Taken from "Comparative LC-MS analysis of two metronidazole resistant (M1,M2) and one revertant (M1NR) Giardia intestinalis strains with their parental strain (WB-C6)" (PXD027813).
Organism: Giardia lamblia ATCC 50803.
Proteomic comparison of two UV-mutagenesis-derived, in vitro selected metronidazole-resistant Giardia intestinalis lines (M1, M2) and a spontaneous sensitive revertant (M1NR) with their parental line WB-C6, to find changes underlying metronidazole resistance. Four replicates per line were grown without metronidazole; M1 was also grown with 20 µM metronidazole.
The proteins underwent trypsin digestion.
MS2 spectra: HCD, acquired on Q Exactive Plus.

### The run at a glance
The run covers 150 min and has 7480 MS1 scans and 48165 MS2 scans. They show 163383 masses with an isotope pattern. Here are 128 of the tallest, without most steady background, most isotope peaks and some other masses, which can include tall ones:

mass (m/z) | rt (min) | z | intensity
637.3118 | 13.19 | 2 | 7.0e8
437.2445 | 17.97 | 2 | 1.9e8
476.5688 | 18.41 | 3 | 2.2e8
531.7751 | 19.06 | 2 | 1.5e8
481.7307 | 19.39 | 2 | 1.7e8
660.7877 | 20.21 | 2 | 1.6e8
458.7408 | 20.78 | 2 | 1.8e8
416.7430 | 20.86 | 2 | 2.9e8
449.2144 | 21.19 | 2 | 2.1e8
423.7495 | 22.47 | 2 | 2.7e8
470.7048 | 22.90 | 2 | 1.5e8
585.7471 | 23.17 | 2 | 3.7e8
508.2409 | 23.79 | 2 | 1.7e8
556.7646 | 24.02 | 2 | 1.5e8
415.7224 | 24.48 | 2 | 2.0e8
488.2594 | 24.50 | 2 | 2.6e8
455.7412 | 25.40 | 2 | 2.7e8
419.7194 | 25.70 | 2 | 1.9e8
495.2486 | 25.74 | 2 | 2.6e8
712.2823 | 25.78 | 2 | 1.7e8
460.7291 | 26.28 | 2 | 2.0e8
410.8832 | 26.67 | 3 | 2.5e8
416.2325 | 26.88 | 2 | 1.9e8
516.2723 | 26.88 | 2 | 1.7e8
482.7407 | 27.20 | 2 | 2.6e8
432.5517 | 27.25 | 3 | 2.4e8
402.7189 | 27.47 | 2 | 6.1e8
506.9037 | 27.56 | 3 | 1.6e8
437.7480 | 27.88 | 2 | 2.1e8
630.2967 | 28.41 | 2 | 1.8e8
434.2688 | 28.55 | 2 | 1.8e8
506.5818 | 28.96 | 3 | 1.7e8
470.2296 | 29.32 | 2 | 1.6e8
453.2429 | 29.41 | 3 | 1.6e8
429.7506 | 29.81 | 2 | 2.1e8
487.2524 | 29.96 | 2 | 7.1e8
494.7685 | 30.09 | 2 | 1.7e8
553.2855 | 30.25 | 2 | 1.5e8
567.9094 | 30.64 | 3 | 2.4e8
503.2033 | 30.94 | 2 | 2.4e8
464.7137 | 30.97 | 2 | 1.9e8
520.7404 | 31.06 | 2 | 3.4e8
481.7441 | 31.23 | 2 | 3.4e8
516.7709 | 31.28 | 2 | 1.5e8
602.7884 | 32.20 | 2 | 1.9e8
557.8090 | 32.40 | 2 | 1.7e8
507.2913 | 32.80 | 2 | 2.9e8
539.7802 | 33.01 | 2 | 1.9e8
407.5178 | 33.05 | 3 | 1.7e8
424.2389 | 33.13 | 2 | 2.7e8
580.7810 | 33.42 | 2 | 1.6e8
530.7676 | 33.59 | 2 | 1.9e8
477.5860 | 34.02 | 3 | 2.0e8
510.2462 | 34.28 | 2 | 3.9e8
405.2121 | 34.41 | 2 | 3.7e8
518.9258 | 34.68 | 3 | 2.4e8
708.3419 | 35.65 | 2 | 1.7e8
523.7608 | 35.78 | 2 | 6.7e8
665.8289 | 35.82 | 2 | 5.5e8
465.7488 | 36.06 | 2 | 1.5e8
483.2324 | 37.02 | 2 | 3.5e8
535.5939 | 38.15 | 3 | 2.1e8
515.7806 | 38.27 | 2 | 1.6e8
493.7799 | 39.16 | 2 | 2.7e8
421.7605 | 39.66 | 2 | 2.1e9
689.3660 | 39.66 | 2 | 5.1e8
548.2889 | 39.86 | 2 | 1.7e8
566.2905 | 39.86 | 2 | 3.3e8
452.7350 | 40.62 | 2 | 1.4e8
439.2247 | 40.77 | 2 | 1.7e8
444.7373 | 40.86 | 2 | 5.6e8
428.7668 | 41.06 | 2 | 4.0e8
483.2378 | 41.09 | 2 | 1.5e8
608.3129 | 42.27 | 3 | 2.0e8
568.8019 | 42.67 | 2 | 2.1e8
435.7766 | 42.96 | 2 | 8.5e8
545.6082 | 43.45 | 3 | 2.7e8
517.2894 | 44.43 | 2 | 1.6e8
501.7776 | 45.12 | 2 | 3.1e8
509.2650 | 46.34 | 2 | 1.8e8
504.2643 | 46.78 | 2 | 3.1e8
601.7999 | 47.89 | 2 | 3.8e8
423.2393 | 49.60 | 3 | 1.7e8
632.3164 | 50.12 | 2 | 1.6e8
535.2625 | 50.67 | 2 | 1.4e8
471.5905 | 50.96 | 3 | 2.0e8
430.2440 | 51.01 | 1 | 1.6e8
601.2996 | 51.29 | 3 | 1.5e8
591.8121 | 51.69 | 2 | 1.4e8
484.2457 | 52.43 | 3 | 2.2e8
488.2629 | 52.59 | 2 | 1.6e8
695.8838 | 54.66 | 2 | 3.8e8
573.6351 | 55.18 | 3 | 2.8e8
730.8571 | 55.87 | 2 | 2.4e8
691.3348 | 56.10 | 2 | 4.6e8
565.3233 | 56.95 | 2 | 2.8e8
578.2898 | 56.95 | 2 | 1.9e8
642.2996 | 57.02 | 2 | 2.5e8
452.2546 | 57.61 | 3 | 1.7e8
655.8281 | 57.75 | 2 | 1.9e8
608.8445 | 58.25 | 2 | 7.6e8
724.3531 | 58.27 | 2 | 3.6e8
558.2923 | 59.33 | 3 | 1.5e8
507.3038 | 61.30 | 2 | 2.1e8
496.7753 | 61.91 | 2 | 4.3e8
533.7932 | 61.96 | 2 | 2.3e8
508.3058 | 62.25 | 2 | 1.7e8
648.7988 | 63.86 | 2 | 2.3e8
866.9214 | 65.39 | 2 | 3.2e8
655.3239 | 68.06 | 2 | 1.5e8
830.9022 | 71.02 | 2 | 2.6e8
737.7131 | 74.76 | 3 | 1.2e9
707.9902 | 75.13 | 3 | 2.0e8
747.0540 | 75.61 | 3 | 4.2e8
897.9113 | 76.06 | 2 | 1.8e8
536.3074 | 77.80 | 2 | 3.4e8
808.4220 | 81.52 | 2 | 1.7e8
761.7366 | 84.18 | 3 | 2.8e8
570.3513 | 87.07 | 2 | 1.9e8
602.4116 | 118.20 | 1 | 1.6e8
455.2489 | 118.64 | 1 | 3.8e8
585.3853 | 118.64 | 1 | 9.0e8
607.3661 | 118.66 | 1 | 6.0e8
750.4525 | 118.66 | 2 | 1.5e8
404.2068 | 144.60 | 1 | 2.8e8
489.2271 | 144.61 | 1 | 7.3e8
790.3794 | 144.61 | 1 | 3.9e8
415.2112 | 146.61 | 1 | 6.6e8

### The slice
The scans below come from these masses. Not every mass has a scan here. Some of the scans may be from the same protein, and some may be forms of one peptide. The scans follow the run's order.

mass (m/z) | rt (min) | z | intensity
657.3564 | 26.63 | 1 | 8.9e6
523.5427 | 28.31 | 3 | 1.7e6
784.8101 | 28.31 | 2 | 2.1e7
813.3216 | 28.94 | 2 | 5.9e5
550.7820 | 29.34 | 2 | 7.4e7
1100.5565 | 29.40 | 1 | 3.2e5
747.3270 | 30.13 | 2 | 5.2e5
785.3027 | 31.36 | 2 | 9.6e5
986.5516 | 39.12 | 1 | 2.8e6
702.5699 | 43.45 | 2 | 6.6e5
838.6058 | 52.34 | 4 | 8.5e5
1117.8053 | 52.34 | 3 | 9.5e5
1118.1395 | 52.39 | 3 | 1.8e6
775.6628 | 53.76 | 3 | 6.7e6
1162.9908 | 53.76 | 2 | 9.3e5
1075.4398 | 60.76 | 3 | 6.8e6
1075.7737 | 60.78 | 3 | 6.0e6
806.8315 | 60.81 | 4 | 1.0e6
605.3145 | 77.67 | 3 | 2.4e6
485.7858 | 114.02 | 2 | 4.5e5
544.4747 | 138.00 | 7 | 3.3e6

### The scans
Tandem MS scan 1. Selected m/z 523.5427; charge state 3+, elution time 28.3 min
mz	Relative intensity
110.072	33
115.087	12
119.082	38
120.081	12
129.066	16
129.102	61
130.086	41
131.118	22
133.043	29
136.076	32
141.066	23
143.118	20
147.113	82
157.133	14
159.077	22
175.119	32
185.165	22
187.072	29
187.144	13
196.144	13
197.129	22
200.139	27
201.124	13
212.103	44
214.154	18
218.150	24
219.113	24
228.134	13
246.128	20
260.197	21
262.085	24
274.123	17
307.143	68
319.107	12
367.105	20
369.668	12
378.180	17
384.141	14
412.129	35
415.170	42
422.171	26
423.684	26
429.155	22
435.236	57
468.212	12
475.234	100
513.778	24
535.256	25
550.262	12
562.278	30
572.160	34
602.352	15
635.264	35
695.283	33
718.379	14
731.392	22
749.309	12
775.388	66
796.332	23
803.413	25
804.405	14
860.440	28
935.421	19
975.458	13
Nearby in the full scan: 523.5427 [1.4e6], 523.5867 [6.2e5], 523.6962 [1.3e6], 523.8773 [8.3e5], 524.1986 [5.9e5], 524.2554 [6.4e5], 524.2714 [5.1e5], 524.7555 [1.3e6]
Peaks accounted for: 147.113 -> y1, 307.143 -> y2, 422.171 -> y3, 535.256 -> y4, 695.283 -> y5, 796.332 -> y6, 262.085 -> b2, 319.107 -> b3, 129.102 -> y1-H2O, 130.086 -> y1-NH3, 133.043 -> imm. C(cam)
Interpretation: TC[Carbamidomethyl]GPNDQTC[Carbamidomethyl]LDC[Carbamidomethyl]K
Assignment confidence: firm
Looks chimeric with: ADEENEVLK, 2+, precursor 523.75. Ions: 187.072 -> b2, 260.197 -> y2, 602.352 -> y5, 731.392 -> y6, 860.440 -> y7, 975.458 -> y8

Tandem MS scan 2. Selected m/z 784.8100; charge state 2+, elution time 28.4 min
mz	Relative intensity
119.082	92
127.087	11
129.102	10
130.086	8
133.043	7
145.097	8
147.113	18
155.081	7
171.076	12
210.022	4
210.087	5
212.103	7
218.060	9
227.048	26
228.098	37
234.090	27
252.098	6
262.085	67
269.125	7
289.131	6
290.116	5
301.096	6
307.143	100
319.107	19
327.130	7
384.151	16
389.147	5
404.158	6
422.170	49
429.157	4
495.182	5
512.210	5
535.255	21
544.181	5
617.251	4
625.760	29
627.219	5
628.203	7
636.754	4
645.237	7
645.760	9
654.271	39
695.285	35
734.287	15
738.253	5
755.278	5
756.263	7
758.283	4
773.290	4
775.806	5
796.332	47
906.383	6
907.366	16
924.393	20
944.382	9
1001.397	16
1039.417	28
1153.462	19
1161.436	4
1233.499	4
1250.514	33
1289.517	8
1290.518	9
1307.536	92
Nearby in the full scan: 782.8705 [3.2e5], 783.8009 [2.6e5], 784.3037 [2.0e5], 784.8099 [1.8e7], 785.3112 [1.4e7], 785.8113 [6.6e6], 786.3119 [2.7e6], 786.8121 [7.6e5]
The same neutral mass as scan 1, at another charge and at about the same time. Recurring here: scan 1's b2, b3, y1, y2, y3, y4, y5 and y6.
Peaks accounted for: 147.113 -> y1, 307.143 -> y2, 422.170 -> y3, 535.255 -> y4, 695.285 -> y5, 796.332 -> y6, 924.393 -> y7, 1039.417 -> y8, 1153.462 -> y9, 1250.514 -> y10, 625.760 -> y10 2+, 1307.536 -> y11, 654.271 -> y11 2+, 734.287 -> y12 2+, 262.085 -> b2, 319.107 -> b3, 773.290 -> b7, 129.102 -> y1-H2O, 130.086 -> y1-NH3, 289.131 -> y2-H2O, 290.116 -> y2-NH3, 404.158 -> y3-H2O, 906.383 -> y7-H2O, 907.366 -> y7-NH3, 1233.499 -> y10-NH3, 617.251 -> y10-NH3 2+, 1289.517 -> y11-H2O, 1290.518 -> y11-NH3, 645.760 -> y11-NH3 2+, 301.096 -> b3-H2O, 627.219 -> b6-H2O, 628.203 -> b6-NH3, 755.278 -> b7-H2O, 756.263 -> b7-NH3, 234.090 -> a2, 775.806 -> prec-H2O 2+, 127.087 -> int GP-CO, 155.081 -> int GP, 212.103 -> int PN, 218.060 -> int C[Carbamidomethyl]G, 269.125 -> int GPN, 327.130 -> int PND, 384.151 -> int GPND, 389.147 -> int C[Carbamidomethyl]LD, 429.157 -> int C[Carbamidomethyl]GPN, 133.043 -> imm. C(cam)
Interpretation: TC[Carbamidomethyl]GPNDQTC[Carbamidomethyl]LDC[Carbamidomethyl]K
Assignment confidence: firm

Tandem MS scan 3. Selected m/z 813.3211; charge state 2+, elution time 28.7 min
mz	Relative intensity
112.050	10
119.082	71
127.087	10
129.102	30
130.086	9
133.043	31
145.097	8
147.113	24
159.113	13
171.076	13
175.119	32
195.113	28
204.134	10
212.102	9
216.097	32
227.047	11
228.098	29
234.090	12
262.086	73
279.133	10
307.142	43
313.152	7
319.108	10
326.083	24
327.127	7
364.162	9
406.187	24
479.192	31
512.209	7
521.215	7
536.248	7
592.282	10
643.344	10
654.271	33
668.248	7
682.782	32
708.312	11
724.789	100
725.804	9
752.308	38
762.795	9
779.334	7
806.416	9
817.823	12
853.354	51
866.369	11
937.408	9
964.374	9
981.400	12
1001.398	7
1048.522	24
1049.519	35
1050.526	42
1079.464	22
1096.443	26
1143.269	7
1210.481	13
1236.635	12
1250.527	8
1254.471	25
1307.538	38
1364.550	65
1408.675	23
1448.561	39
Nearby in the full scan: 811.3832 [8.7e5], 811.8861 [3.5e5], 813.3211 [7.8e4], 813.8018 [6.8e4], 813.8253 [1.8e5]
Against scan 1, the neutral mass is about 57.02 Da heavier. Recurring here: that scan's b2, b3, y1 and y2. Moved by the same mass: that scan's y3 to 479.192, y4 to 592.282, y5 to 752.308, y6 to 853.354.
Peaks accounted for: 147.113 -> y1, 307.142 -> y2, 479.192 -> y3, 592.282 -> y4, 752.308 -> y5, 853.354 -> y6, 1096.443 -> y8, 1210.481 -> y9, 1307.538 -> y10, 654.271 -> y10 2+, 1364.550 -> y11, 682.782 -> y11 2+, 762.795 -> y12 2+, 262.086 -> b2, 319.108 -> b3, 129.102 -> y1-H2O, 130.086 -> y1-NH3, 234.090 -> a2, 327.127 -> int PND, 133.043 -> imm. C(cam)
Interpretation: TC[Carbamidomethyl]GPNDQTC[Carbamidomethyl]LD[Carbamidomethyl]C[Carbamidomethyl]K
Assignment confidence: fair

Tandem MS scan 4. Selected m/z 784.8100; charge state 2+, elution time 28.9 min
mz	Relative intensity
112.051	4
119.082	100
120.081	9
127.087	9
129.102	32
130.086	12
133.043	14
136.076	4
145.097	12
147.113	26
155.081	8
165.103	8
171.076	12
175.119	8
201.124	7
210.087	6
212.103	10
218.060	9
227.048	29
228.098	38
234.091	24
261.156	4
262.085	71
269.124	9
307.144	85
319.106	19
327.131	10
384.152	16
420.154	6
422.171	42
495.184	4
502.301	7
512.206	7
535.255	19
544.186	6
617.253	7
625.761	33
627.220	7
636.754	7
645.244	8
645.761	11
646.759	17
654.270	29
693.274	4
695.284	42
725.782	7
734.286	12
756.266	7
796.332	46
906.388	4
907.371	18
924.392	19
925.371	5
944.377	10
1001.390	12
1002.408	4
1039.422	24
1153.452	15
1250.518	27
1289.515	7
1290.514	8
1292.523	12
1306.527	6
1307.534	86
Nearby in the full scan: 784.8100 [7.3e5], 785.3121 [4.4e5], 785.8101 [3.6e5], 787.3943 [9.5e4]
Same precursor as scan 2. The peaks in common include scan 2's y7, y8, y9, y10, y10 2+, y11, y11 2+ and y12 2+.
Peaks accounted for: 147.113 -> y1, 307.144 -> y2, 422.171 -> y3, 535.255 -> y4, 695.284 -> y5, 796.332 -> y6, 924.392 -> y7, 1039.422 -> y8, 1153.452 -> y9, 1250.518 -> y10, 625.761 -> y10 2+, 1307.534 -> y11, 654.270 -> y11 2+, 734.286 -> y12 2+, 262.085 -> b2, 319.106 -> b3, 129.102 -> y1-H2O, 130.086 -> y1-NH3, 906.388 -> y7-H2O, 907.371 -> y7-NH3, 617.253 -> y10-NH3 2+, 1289.515 -> y11-H2O, 1290.514 -> y11-NH3, 645.761 -> y11-NH3 2+, 627.220 -> b6-H2O, 756.266 -> b7-NH3, 234.091 -> a2, 127.087 -> int GP-CO, 155.081 -> int GP, 212.103 -> int PN, 218.060 -> int C[Carbamidomethyl]G, 269.124 -> int GPN, 327.131 -> int PND, 384.152 -> int GPND, 133.043 -> imm. C(cam)
Interpretation: TC[Carbamidomethyl]GPNDQTC[Carbamidomethyl]LDC[Carbamidomethyl]K
Assignment confidence: firm

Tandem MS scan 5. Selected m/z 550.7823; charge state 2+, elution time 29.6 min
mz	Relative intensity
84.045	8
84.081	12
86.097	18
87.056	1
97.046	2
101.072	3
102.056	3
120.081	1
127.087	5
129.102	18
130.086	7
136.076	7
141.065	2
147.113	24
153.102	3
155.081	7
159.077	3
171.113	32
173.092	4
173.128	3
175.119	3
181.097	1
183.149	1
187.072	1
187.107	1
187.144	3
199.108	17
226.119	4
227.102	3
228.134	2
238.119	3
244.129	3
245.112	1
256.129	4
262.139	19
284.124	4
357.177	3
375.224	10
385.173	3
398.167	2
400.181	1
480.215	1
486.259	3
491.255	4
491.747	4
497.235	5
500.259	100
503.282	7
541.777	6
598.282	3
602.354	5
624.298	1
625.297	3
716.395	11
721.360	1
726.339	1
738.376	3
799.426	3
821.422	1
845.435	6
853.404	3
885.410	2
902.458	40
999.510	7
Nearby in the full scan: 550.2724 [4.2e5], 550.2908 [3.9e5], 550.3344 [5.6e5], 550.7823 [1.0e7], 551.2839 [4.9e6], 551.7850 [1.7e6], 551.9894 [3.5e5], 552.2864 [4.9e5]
Peaks accounted for: 147.113 -> y1, 262.139 -> y2, 375.224 -> y3, 503.282 -> y4, 602.354 -> y5, 716.395 -> y6, 845.435 -> y7, 902.458 -> y8, 999.510 -> y9, 500.259 -> y9 2+, 199.108 -> b2, 256.129 -> b3, 385.173 -> b4, 598.282 -> b6, 726.339 -> b7, 129.102 -> y1-H2O, 130.086 -> y1-NH3, 244.129 -> y2-H2O, 245.112 -> y2-NH3, 486.259 -> y4-NH3, 491.255 -> y9-H2O 2+, 491.747 -> y9-NH3 2+, 181.097 -> b2-H2O, 238.119 -> b3-H2O, 821.422 -> b8-H2O, 171.113 -> a2, 228.134 -> a3, 357.177 -> a4, 541.777 -> prec-H2O 2+, 127.087 -> int PG-CO, 155.081 -> int PG, 159.077 -> int GE-CO, 187.072 -> int GE, 284.124 -> int PGE, 398.167 -> int PGEN, 400.181 -> int GENV, 497.235 -> int PGENV, 625.297 -> int PGENVQ, 84.045 -> imm. E-H2O, 84.081 -> imm. K-NH3, 86.097 -> imm. L/I, 87.056 -> imm. N, 101.072 -> imm. Q, 102.056 -> imm. E
Interpretation: TPGENVQLDK
Assignment confidence: firm

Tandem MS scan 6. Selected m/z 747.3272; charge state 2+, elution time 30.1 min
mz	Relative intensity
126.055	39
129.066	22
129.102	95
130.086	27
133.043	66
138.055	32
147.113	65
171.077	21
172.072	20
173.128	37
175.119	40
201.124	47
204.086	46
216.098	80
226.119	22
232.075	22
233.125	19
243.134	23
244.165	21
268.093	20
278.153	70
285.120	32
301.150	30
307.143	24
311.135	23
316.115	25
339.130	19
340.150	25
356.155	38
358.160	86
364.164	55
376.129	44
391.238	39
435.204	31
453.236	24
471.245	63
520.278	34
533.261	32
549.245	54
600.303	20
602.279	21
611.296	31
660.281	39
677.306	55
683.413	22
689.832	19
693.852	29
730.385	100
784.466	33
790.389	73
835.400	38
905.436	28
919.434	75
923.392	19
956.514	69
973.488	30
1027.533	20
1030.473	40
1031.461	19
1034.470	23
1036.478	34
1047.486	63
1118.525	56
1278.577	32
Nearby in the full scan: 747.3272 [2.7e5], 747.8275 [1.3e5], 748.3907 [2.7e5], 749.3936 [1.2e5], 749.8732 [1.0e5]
Peaks accounted for: 147.113 -> y1, 307.143 -> y2, 364.164 -> y3, 435.204 -> y4, 549.245 -> y5, 677.306 -> y6, 790.389 -> y7, 919.434 -> y8, 1047.486 -> y9, 1118.525 -> y10, 216.098 -> b2, 376.129 -> b3, 129.102 -> y1-H2O, 130.086 -> y1-NH3, 660.281 -> y6-NH3, 1030.473 -> y9-NH3, 133.043 -> imm. C(cam)
Interpretation: TNC[Carbamidomethyl]AQELQNAGC[Carbamidomethyl]K
Assignment confidence: firm

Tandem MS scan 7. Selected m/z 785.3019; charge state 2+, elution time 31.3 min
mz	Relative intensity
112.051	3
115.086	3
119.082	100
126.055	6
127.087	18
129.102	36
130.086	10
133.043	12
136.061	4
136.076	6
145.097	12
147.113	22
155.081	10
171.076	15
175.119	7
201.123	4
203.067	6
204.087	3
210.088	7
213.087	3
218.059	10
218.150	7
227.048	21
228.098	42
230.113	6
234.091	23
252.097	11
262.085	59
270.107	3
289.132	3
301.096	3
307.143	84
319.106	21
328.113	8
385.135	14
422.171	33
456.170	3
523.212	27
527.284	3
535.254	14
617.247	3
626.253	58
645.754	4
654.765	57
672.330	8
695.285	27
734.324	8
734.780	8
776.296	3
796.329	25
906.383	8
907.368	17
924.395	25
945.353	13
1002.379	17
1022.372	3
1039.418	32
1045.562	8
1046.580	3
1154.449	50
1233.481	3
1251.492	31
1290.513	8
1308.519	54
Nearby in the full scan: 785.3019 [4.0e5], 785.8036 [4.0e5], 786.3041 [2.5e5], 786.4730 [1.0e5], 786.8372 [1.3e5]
Relative to scan 1, this peptide measures about 0.98 Da heavier. The peaks in common include that scan's b2, b3, y1, y2, y3, y4, y5 and y6.
Peaks accounted for: 147.113 -> y1, 307.143 -> y2, 422.171 -> y3, 535.254 -> y4, 695.285 -> y5, 796.329 -> y6, 924.395 -> y7, 1039.418 -> y8, 1154.449 -> y9, 1251.492 -> y10, 626.253 -> y10 2+, 1308.519 -> y11, 654.765 -> y11 2+, 734.780 -> y12 2+, 262.085 -> b2, 319.106 -> b3, 129.102 -> y1-H2O, 130.086 -> y1-NH3, 289.132 -> y2-H2O, 906.383 -> y7-H2O, 907.368 -> y7-NH3, 1233.481 -> y10-H2O, 617.247 -> y10-H2O 2+, 1290.513 -> y11-H2O, 645.754 -> y11-H2O 2+, 301.096 -> b3-H2O, 234.091 -> a2, 776.296 -> prec-H2O 2+, 127.087 -> int GP-CO, 155.081 -> int GP, 213.087 -> int PN[Deamidated], 218.059 -> int C[Carbamidomethyl]G, 230.113 -> int QT, 270.107 -> int GPN[Deamidated], 328.113 -> int PN[Deamidated]D, 385.135 -> int GPN[Deamidated]D, 456.170 -> int PN[Deamidated]DQ, 133.043 -> imm. C(cam)
Interpretation: TC[Carbamidomethyl]GPN[Deamidated]DQTC[Carbamidomethyl]LDC[Carbamidomethyl]K
Assignment confidence: firm

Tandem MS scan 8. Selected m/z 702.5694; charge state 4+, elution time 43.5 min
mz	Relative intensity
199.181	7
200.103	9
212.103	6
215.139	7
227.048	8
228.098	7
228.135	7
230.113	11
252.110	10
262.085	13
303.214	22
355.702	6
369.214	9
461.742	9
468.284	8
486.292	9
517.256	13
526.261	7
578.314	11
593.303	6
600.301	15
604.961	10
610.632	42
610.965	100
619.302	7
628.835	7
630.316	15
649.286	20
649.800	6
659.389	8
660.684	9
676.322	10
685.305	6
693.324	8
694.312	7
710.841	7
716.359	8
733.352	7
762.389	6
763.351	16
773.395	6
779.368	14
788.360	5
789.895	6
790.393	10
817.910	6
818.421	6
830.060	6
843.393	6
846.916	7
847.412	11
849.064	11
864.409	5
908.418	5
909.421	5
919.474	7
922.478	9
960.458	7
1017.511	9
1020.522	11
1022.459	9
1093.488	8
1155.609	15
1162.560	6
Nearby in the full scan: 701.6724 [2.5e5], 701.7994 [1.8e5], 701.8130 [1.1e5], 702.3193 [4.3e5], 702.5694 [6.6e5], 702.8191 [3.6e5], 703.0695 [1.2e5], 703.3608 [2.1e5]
Peaks accounted for: 303.214 -> y2, 659.389 -> y5, 1155.609 -> y10, 578.314 -> y10 2+, 628.835 -> y11 2+, 830.060 -> y21 3+, 849.064 -> y22 3+, 262.085 -> b2
Interpretation: TC[Carbamidomethyl]GPNDQTC[Carbamidomethyl]LDC[Carbamidomethyl]KTPGENVQLDKR with an M+1 precursor
Assignment confidence: good

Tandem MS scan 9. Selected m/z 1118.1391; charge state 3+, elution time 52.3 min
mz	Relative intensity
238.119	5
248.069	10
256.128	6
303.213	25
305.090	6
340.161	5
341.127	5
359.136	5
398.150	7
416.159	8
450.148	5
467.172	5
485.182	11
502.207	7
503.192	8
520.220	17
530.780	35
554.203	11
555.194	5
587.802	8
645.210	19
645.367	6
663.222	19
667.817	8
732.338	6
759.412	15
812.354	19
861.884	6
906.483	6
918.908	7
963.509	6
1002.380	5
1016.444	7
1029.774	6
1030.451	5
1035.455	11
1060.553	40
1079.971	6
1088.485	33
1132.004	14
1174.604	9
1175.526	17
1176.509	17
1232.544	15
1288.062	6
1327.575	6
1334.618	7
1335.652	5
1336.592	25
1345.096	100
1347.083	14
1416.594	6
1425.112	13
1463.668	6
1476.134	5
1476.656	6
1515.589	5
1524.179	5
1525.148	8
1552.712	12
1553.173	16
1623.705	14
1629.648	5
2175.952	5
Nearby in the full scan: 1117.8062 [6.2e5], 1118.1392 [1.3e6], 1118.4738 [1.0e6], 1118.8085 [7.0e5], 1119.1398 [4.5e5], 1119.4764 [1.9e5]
Peaks accounted for: 303.213 -> y2, 645.367 -> y5, 759.412 -> y6, 906.483 -> y7, 963.509 -> y8, 1060.553 -> y9, 530.780 -> y9 2+, 1174.604 -> y10, 587.802 -> y10 2+, 1334.618 -> y11, 667.817 -> y11 2+, 1463.668 -> y12, 732.338 -> y12 2+, 1623.705 -> y13, 812.354 -> y13 2+, 861.884 -> y14 2+, 918.908 -> y15 2+, 2175.952 -> y18, 1088.485 -> y18 2+, 1132.004 -> y19 2+, 1175.526 -> y20 2+, 1232.544 -> y21 2+, 1345.096 -> y23 2+, 1425.112 -> y24 2+, 1524.179 -> y26 2+, 1016.444 -> y26 3+, 1035.455 -> y27 3+, 248.069 -> b2, 305.090 -> b3, 503.192 -> b5, 663.222 -> b6, 1002.380 -> b9, 1515.589 -> b14, 1629.648 -> b15, 1079.971 -> y18-NH3 2+, 1288.062 -> y22-NH3 2+, 1336.592 -> y23-NH3 2+, 1416.594 -> y24-NH3 2+, 485.182 -> b5-H2O, 645.210 -> b6-H2O, 238.119 -> int GPT-H2O, 256.128 -> int GPT, 340.161 -> int PQN, 341.127 -> int PTC[Carbamidomethyl]-H2O, 359.136 -> int PTC[Carbamidomethyl], 416.159 -> int C[Carbamidomethyl]GPT, 502.207 -> int QNVC[Carbamidomethyl]
Interpretation: SC[Carbamidomethyl]GPTC[Carbamidomethyl]PQNSSPNQNVC[Carbamidomethyl]EC[Carbamidomethyl]NPGFNLNDRK with an M+1 precursor
Assignment confidence: firm

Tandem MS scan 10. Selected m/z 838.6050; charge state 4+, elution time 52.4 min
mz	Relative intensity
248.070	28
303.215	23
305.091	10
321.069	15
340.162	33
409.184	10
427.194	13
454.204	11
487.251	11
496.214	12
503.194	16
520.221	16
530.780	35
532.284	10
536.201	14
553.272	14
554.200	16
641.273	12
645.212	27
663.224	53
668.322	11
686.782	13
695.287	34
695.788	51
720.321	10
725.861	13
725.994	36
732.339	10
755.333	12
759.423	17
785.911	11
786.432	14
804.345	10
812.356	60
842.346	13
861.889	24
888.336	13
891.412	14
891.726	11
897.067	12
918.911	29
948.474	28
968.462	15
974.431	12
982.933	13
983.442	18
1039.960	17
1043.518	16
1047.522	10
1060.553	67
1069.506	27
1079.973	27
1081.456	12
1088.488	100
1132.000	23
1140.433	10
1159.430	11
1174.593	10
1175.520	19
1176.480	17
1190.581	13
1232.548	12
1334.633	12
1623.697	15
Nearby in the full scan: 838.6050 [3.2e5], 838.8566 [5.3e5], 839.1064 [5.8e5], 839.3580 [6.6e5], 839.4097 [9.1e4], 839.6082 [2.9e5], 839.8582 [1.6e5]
Peaks accounted for: 303.215 -> y2, 532.284 -> y4, 1060.553 -> y9, 530.780 -> y9 2+, 1174.593 -> y10, 1334.633 -> y11, 732.339 -> y12 2+, 1623.697 -> y13, 812.356 -> y13 2+, 861.889 -> y14 2+, 918.911 -> y15 2+, 982.933 -> y16 2+, 1039.960 -> y17 2+, 1088.488 -> y18 2+, 725.994 -> y18 3+, 1132.000 -> y19 2+, 1175.520 -> y20 2+, 1232.548 -> y21 2+, 897.067 -> y23 3+, 248.070 -> b2, 305.091 -> b3, 503.194 -> b5, 663.224 -> b6, 888.336 -> b8, 974.431 -> y16-NH3 2+, 1079.973 -> y18-NH3 2+, 645.212 -> b6-H2O, 340.162 -> int PQN, 427.194 -> int PQNS, 454.204 -> int PNQN, 553.272 -> int PNQNV, 983.442 -> y16 2+ isotope
Interpretation: SC[Carbamidomethyl]GPTC[Carbamidomethyl]PQNSSPNQNVC[Carbamidomethyl]EC[Carbamidomethyl]NPGFNLNDRK
Assignment confidence: firm

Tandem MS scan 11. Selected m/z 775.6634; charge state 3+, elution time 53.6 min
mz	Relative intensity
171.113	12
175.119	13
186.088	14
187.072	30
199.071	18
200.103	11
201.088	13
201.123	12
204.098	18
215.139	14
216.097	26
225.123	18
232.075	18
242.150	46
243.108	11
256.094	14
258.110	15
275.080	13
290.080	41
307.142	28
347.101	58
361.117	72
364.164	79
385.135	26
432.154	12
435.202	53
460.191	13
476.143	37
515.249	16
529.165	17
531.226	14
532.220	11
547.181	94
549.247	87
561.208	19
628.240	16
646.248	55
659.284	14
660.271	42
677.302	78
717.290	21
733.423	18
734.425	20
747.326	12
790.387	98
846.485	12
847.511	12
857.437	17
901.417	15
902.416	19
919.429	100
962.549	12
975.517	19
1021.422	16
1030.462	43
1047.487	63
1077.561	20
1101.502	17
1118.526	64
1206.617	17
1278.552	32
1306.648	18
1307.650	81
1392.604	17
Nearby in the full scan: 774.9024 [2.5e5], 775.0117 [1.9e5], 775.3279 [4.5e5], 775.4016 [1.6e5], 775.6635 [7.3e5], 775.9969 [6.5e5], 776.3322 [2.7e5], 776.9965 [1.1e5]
Peaks accounted for: 307.142 -> y2, 364.164 -> y3, 435.202 -> y4, 549.247 -> y5, 677.302 -> y6, 790.387 -> y7, 919.429 -> y8, 1047.487 -> y9, 1118.526 -> y10, 1278.552 -> y11, 1392.604 -> y12, 747.326 -> y13 2+, 187.072 -> b2, 347.101 -> b3, 476.143 -> b4, 547.181 -> b5, 646.248 -> b6, 717.290 -> b7, 532.220 -> y5-NH3, 660.271 -> y6-NH3, 901.417 -> y8-H2O, 1030.462 -> y9-NH3, 1101.502 -> y10-NH3, 529.165 -> b5-H2O, 628.240 -> b6-H2O, 171.113 -> int AV, 186.088 -> int AN, 200.103 -> int AQ, 201.088 -> int EA, 216.097 -> int NT, 232.075 -> int AC[Carbamidomethyl], 242.150 -> int LQ, 243.108 -> int QN, 258.110 -> int QE, 275.080 -> int NC[Carbamidomethyl], 290.080 -> int C[Carbamidomethyl]E, 361.117 -> int AC[Carbamidomethyl]E, 432.154 -> int AC[Carbamidomethyl]EA, 902.416 -> y8-H2O isotope
Interpretation: DAC[Carbamidomethyl]EAVANTNC[Carbamidomethyl]AQELQNAGC[Carbamidomethyl]K with an M+1 precursor
Assignment confidence: firm

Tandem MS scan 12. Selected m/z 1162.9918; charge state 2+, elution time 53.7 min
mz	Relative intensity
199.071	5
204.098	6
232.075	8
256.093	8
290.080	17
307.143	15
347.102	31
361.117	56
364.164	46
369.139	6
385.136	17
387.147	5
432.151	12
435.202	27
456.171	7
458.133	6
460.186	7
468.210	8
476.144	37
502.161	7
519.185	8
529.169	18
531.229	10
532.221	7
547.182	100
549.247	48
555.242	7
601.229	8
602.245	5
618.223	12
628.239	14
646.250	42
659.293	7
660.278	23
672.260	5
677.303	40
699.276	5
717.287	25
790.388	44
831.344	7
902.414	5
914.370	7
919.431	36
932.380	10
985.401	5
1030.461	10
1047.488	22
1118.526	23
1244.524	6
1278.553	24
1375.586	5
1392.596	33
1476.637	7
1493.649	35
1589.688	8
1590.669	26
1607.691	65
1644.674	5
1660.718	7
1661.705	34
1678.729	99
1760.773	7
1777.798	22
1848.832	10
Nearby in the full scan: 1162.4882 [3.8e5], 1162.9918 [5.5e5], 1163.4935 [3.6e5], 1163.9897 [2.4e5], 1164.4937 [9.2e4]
Peaks accounted for: 307.143 -> y2, 364.164 -> y3, 435.202 -> y4, 549.247 -> y5, 677.303 -> y6, 790.388 -> y7, 919.431 -> y8, 1047.488 -> y9, 1118.526 -> y10, 1278.553 -> y11, 1392.596 -> y12, 1493.649 -> y13, 1607.691 -> y14, 1678.729 -> y15, 1777.798 -> y16, 1848.832 -> y17, 347.102 -> b3, 476.144 -> b4, 547.182 -> b5, 646.250 -> b6, 717.287 -> b7, 932.380 -> b9, 532.221 -> y5-NH3, 660.278 -> y6-NH3, 1030.461 -> y9-NH3, 1589.688 -> y14-H2O, 1590.669 -> y14-NH3, 1660.718 -> y15-H2O, 1661.705 -> y15-NH3, 1760.773 -> y16-NH3, 458.133 -> b4-H2O, 529.169 -> b5-H2O, 628.239 -> b6-H2O, 699.276 -> b7-H2O, 914.370 -> b9-H2O, 519.185 -> a5, 232.075 -> int AC[Carbamidomethyl], 290.080 -> int C[Carbamidomethyl]E, 361.117 -> int AC[Carbamidomethyl]E, 460.186 -> int C[Carbamidomethyl]EAV
Interpretation: DAC[Carbamidomethyl]EAVANTNC[Carbamidomethyl]AQELQNAGC[Carbamidomethyl]K with an M+1 precursor
Assignment confidence: firm

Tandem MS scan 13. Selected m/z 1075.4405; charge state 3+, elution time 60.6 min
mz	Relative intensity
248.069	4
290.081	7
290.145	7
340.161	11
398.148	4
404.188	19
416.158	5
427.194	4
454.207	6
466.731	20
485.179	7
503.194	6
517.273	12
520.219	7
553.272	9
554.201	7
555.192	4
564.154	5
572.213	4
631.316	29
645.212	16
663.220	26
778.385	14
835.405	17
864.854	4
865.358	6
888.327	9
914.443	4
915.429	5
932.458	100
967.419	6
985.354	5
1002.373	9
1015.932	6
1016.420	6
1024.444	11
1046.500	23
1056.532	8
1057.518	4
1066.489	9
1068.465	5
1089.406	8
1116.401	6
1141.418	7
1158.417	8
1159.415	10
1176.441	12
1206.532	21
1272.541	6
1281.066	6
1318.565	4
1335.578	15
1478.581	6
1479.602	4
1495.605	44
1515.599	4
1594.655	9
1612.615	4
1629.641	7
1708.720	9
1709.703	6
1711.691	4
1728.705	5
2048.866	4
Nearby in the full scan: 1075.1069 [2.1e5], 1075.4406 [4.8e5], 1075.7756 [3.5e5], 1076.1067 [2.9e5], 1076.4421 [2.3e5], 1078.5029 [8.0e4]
Peaks accounted for: 290.145 -> y2, 404.188 -> y3, 517.273 -> y4, 631.316 -> y5, 778.385 -> y6, 835.405 -> y7, 932.458 -> y8, 466.731 -> y8 2+, 1046.500 -> y9, 1206.532 -> y10, 1335.578 -> y11, 1495.605 -> y12, 1594.655 -> y13, 1708.720 -> y14, 1024.444 -> y17 2+, 1281.066 -> y22 2+, 248.069 -> b2, 503.194 -> b5, 663.220 -> b6, 888.327 -> b8, 1002.373 -> b9, 1089.406 -> b10, 1176.441 -> b11, 1515.599 -> b14, 1629.641 -> b15, 1728.705 -> b16, 914.443 -> y8-H2O, 915.429 -> y8-NH3, 1318.565 -> y11-NH3, 1478.581 -> y12-NH3, 1015.932 -> y17-NH3 2+, 1272.541 -> y22-NH3 2+, 1479.602 -> y26-H2O 2+, 485.179 -> b5-H2O, 645.212 -> b6-H2O, 985.354 -> b9-NH3, 1158.417 -> b11-H2O, 1159.415 -> b11-NH3, 1612.615 -> b15-NH3, 1711.691 -> b16-NH3, 290.081 -> int C[Carbamidomethyl]E, 340.161 -> int PQN, 416.158 -> int C[Carbamidomethyl]GPT, 427.194 -> int PQNS, 454.207 -> int PNQN, 553.272 -> int PNQNV, 564.154 -> int C[Carbamidomethyl]EC[Carbamidomethyl]N
Interpretation: SC[Carbamidomethyl]GPTC[Carbamidomethyl]PQNSSPNQNVC[Carbamidomethyl]EC[Carbamidomethyl]NPGFNLNDR with an M+1 precursor
Assignment confidence: firm

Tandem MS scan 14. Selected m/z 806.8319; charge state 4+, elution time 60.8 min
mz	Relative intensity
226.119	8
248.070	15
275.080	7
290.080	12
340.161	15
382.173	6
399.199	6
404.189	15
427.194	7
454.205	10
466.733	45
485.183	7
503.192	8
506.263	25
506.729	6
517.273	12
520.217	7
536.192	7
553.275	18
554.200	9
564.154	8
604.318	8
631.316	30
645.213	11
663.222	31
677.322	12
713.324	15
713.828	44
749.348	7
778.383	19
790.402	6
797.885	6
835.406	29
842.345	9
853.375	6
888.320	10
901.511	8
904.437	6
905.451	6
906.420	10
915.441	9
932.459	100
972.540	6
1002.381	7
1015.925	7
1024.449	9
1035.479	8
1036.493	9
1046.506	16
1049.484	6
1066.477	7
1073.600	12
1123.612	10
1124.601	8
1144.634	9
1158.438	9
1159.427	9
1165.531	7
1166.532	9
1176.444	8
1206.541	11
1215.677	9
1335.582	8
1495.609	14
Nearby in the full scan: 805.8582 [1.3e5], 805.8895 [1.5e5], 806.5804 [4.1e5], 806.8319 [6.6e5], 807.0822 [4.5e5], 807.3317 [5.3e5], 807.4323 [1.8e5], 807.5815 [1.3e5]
Peaks accounted for: 404.189 -> y3, 517.273 -> y4, 631.316 -> y5, 778.383 -> y6, 835.406 -> y7, 932.459 -> y8, 466.733 -> y8 2+, 1046.506 -> y9, 1206.541 -> y10, 1335.582 -> y11, 1495.609 -> y12, 1024.449 -> y17 2+, 248.070 -> b2, 503.192 -> b5, 663.222 -> b6, 1002.381 -> b9, 1176.444 -> b11, 915.441 -> y8-NH3, 1015.925 -> y17-NH3 2+, 485.183 -> b5-H2O, 645.213 -> b6-H2O, 1158.438 -> b11-H2O, 1159.427 -> b11-NH3, 226.119 -> int PQ, 275.080 -> int C[Carbamidomethyl]N, 290.080 -> int C[Carbamidomethyl]E, 340.161 -> int PQN, 427.194 -> int PQNS, 454.205 -> int PNQN, 553.275 -> int PNQNV, 564.154 -> int C[Carbamidomethyl]EC[Carbamidomethyl]N
Interpretation: SC[Carbamidomethyl]GPTC[Carbamidomethyl]PQNSSPNQNVC[Carbamidomethyl]EC[Carbamidomethyl]NPGFNLNDR with an M+1 precursor
Assignment confidence: firm

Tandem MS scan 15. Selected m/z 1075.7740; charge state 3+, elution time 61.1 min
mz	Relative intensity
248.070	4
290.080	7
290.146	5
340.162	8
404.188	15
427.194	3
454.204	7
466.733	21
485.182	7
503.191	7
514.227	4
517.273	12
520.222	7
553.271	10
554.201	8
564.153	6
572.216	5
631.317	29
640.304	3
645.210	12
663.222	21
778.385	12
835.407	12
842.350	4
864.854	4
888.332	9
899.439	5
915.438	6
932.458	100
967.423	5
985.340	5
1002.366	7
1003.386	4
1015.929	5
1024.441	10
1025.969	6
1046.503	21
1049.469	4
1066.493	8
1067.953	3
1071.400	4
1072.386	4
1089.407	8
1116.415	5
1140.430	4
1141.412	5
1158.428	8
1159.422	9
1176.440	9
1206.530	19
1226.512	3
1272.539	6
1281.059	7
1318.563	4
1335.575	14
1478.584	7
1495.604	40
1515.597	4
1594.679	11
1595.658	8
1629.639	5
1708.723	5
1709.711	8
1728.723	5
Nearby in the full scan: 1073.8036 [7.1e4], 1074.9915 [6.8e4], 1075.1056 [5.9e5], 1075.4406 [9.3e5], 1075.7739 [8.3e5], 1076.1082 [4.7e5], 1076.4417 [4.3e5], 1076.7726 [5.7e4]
Peaks accounted for: 290.146 -> y2, 404.188 -> y3, 517.273 -> y4, 631.317 -> y5, 778.385 -> y6, 835.407 -> y7, 932.458 -> y8, 466.733 -> y8 2+, 1046.503 -> y9, 1206.530 -> y10, 1335.575 -> y11, 1495.604 -> y12, 1594.679 -> y13, 1708.723 -> y14, 1024.441 -> y17 2+, 1067.953 -> y18 2+, 1281.059 -> y22 2+, 248.070 -> b2, 503.191 -> b5, 663.222 -> b6, 888.332 -> b8, 1089.407 -> b10, 1176.440 -> b11, 1515.597 -> b14, 1629.639 -> b15, 915.438 -> y8-NH3, 1478.584 -> y12-NH3, 1015.929 -> y17-NH3 2+, 1272.539 -> y22-NH3 2+, 485.182 -> b5-H2O, 645.210 -> b6-H2O, 1071.400 -> b10-H2O, 1072.386 -> b10-NH3, 1158.428 -> b11-H2O, 1159.422 -> b11-NH3, 290.080 -> int C[Carbamidomethyl]E, 340.162 -> int PQN, 427.194 -> int PQNS, 454.204 -> int PNQN, 514.227 -> int PQNSS, 553.271 -> int PNQNV, 564.153 -> int C[Carbamidomethyl]EC[Carbamidomethyl]N
Interpretation: SC[Carbamidomethyl]GPTC[Carbamidomethyl]PQNSSPNQNVC[Carbamidomethyl]EC[Carbamidomethyl]NPGFNLNDR with an M+2 precursor
Assignment confidence: firm

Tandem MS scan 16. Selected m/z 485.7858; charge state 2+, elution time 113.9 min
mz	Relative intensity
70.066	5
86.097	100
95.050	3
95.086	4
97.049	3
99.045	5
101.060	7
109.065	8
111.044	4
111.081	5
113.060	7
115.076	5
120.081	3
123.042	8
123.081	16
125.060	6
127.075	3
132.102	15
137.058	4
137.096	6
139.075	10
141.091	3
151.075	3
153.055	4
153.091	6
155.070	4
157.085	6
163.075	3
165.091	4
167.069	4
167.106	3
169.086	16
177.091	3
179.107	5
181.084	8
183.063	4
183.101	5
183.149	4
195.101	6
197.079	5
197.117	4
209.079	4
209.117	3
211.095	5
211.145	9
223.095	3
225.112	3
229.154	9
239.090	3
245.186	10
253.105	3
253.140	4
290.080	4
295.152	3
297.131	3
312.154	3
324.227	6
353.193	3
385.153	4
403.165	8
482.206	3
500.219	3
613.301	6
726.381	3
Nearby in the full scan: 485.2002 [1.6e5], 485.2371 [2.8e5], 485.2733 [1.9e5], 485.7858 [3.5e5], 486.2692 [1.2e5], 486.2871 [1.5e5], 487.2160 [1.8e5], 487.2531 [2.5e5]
Peaks accounted for: -
Interpretation: not identified

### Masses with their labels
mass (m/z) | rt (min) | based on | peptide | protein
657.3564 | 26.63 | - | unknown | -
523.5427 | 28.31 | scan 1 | TC[Carbamidomethyl]GPNDQTC[Carbamidomethyl]LDC[Carbamidomethyl]K | VSP (A0A644F577)
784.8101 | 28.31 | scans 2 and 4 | TC[Carbamidomethyl]GPNDQTC[Carbamidomethyl]LDC[Carbamidomethyl]K | VSP (A0A644F577)
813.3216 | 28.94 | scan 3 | TC[Carbamidomethyl]GPNDQTC[Carbamidomethyl]LD[Carbamidomethyl]C[Carbamidomethyl]K (uncertain) | VSP (A0A644F577), if the peptide is right
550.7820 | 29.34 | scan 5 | TPGENVQLDK | VSP (A0A644F577)
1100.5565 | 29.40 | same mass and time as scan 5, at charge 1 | TPGENVQLDK | VSP (A0A644F577)
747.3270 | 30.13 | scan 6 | TNC[Carbamidomethyl]AQELQNAGC[Carbamidomethyl]K | VSP (A0A644F577)
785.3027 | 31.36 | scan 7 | TC[Carbamidomethyl]GPN[Deamidated]DQTC[Carbamidomethyl]LDC[Carbamidomethyl]K | VSP (A0A644F577)
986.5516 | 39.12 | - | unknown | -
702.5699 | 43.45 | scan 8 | TC[Carbamidomethyl]GPNDQTC[Carbamidomethyl]LDC[Carbamidomethyl]KTPGENVQLDKR with an M+1 precursor | VSP (A0A644F577)
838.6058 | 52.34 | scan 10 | SC[Carbamidomethyl]GPTC[Carbamidomethyl]PQNSSPNQNVC[Carbamidomethyl]EC[Carbamidomethyl]NPGFNLNDRK | VSP (A0A644F577)
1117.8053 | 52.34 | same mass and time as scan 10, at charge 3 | SC[Carbamidomethyl]GPTC[Carbamidomethyl]PQNSSPNQNVC[Carbamidomethyl]EC[Carbamidomethyl]NPGFNLNDRK | VSP (A0A644F577)
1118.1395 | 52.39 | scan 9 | SC[Carbamidomethyl]GPTC[Carbamidomethyl]PQNSSPNQNVC[Carbamidomethyl]EC[Carbamidomethyl]NPGFNLNDRK with an M+1 precursor | VSP (A0A644F577)
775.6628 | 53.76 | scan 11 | DAC[Carbamidomethyl]EAVANTNC[Carbamidomethyl]AQELQNAGC[Carbamidomethyl]K with an M+1 precursor | VSP (A0A644F577)
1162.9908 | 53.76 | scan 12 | DAC[Carbamidomethyl]EAVANTNC[Carbamidomethyl]AQELQNAGC[Carbamidomethyl]K with an M+1 precursor | VSP (A0A644F577)
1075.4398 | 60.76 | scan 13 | SC[Carbamidomethyl]GPTC[Carbamidomethyl]PQNSSPNQNVC[Carbamidomethyl]EC[Carbamidomethyl]NPGFNLNDR with an M+1 precursor | VSP (A0A644F577)
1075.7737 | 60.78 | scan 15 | SC[Carbamidomethyl]GPTC[Carbamidomethyl]PQNSSPNQNVC[Carbamidomethyl]EC[Carbamidomethyl]NPGFNLNDR with an M+2 precursor | VSP (A0A644F577)
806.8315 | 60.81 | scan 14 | SC[Carbamidomethyl]GPTC[Carbamidomethyl]PQNSSPNQNVC[Carbamidomethyl]EC[Carbamidomethyl]NPGFNLNDR with an M+1 precursor | VSP (A0A644F577)
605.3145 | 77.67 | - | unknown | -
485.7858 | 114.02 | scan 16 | unknown | -
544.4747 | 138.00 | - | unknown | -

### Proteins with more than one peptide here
- Scans 1, 2, 4, 5, 6, 7, 8, 9, 10, 11, 12, 13, 14 and 15: 7 peptides of VSP (GL50803_0050165, A0A644F577). These scans cover residues 28-114 of its 1029 residues. Scan 3 may belong here too.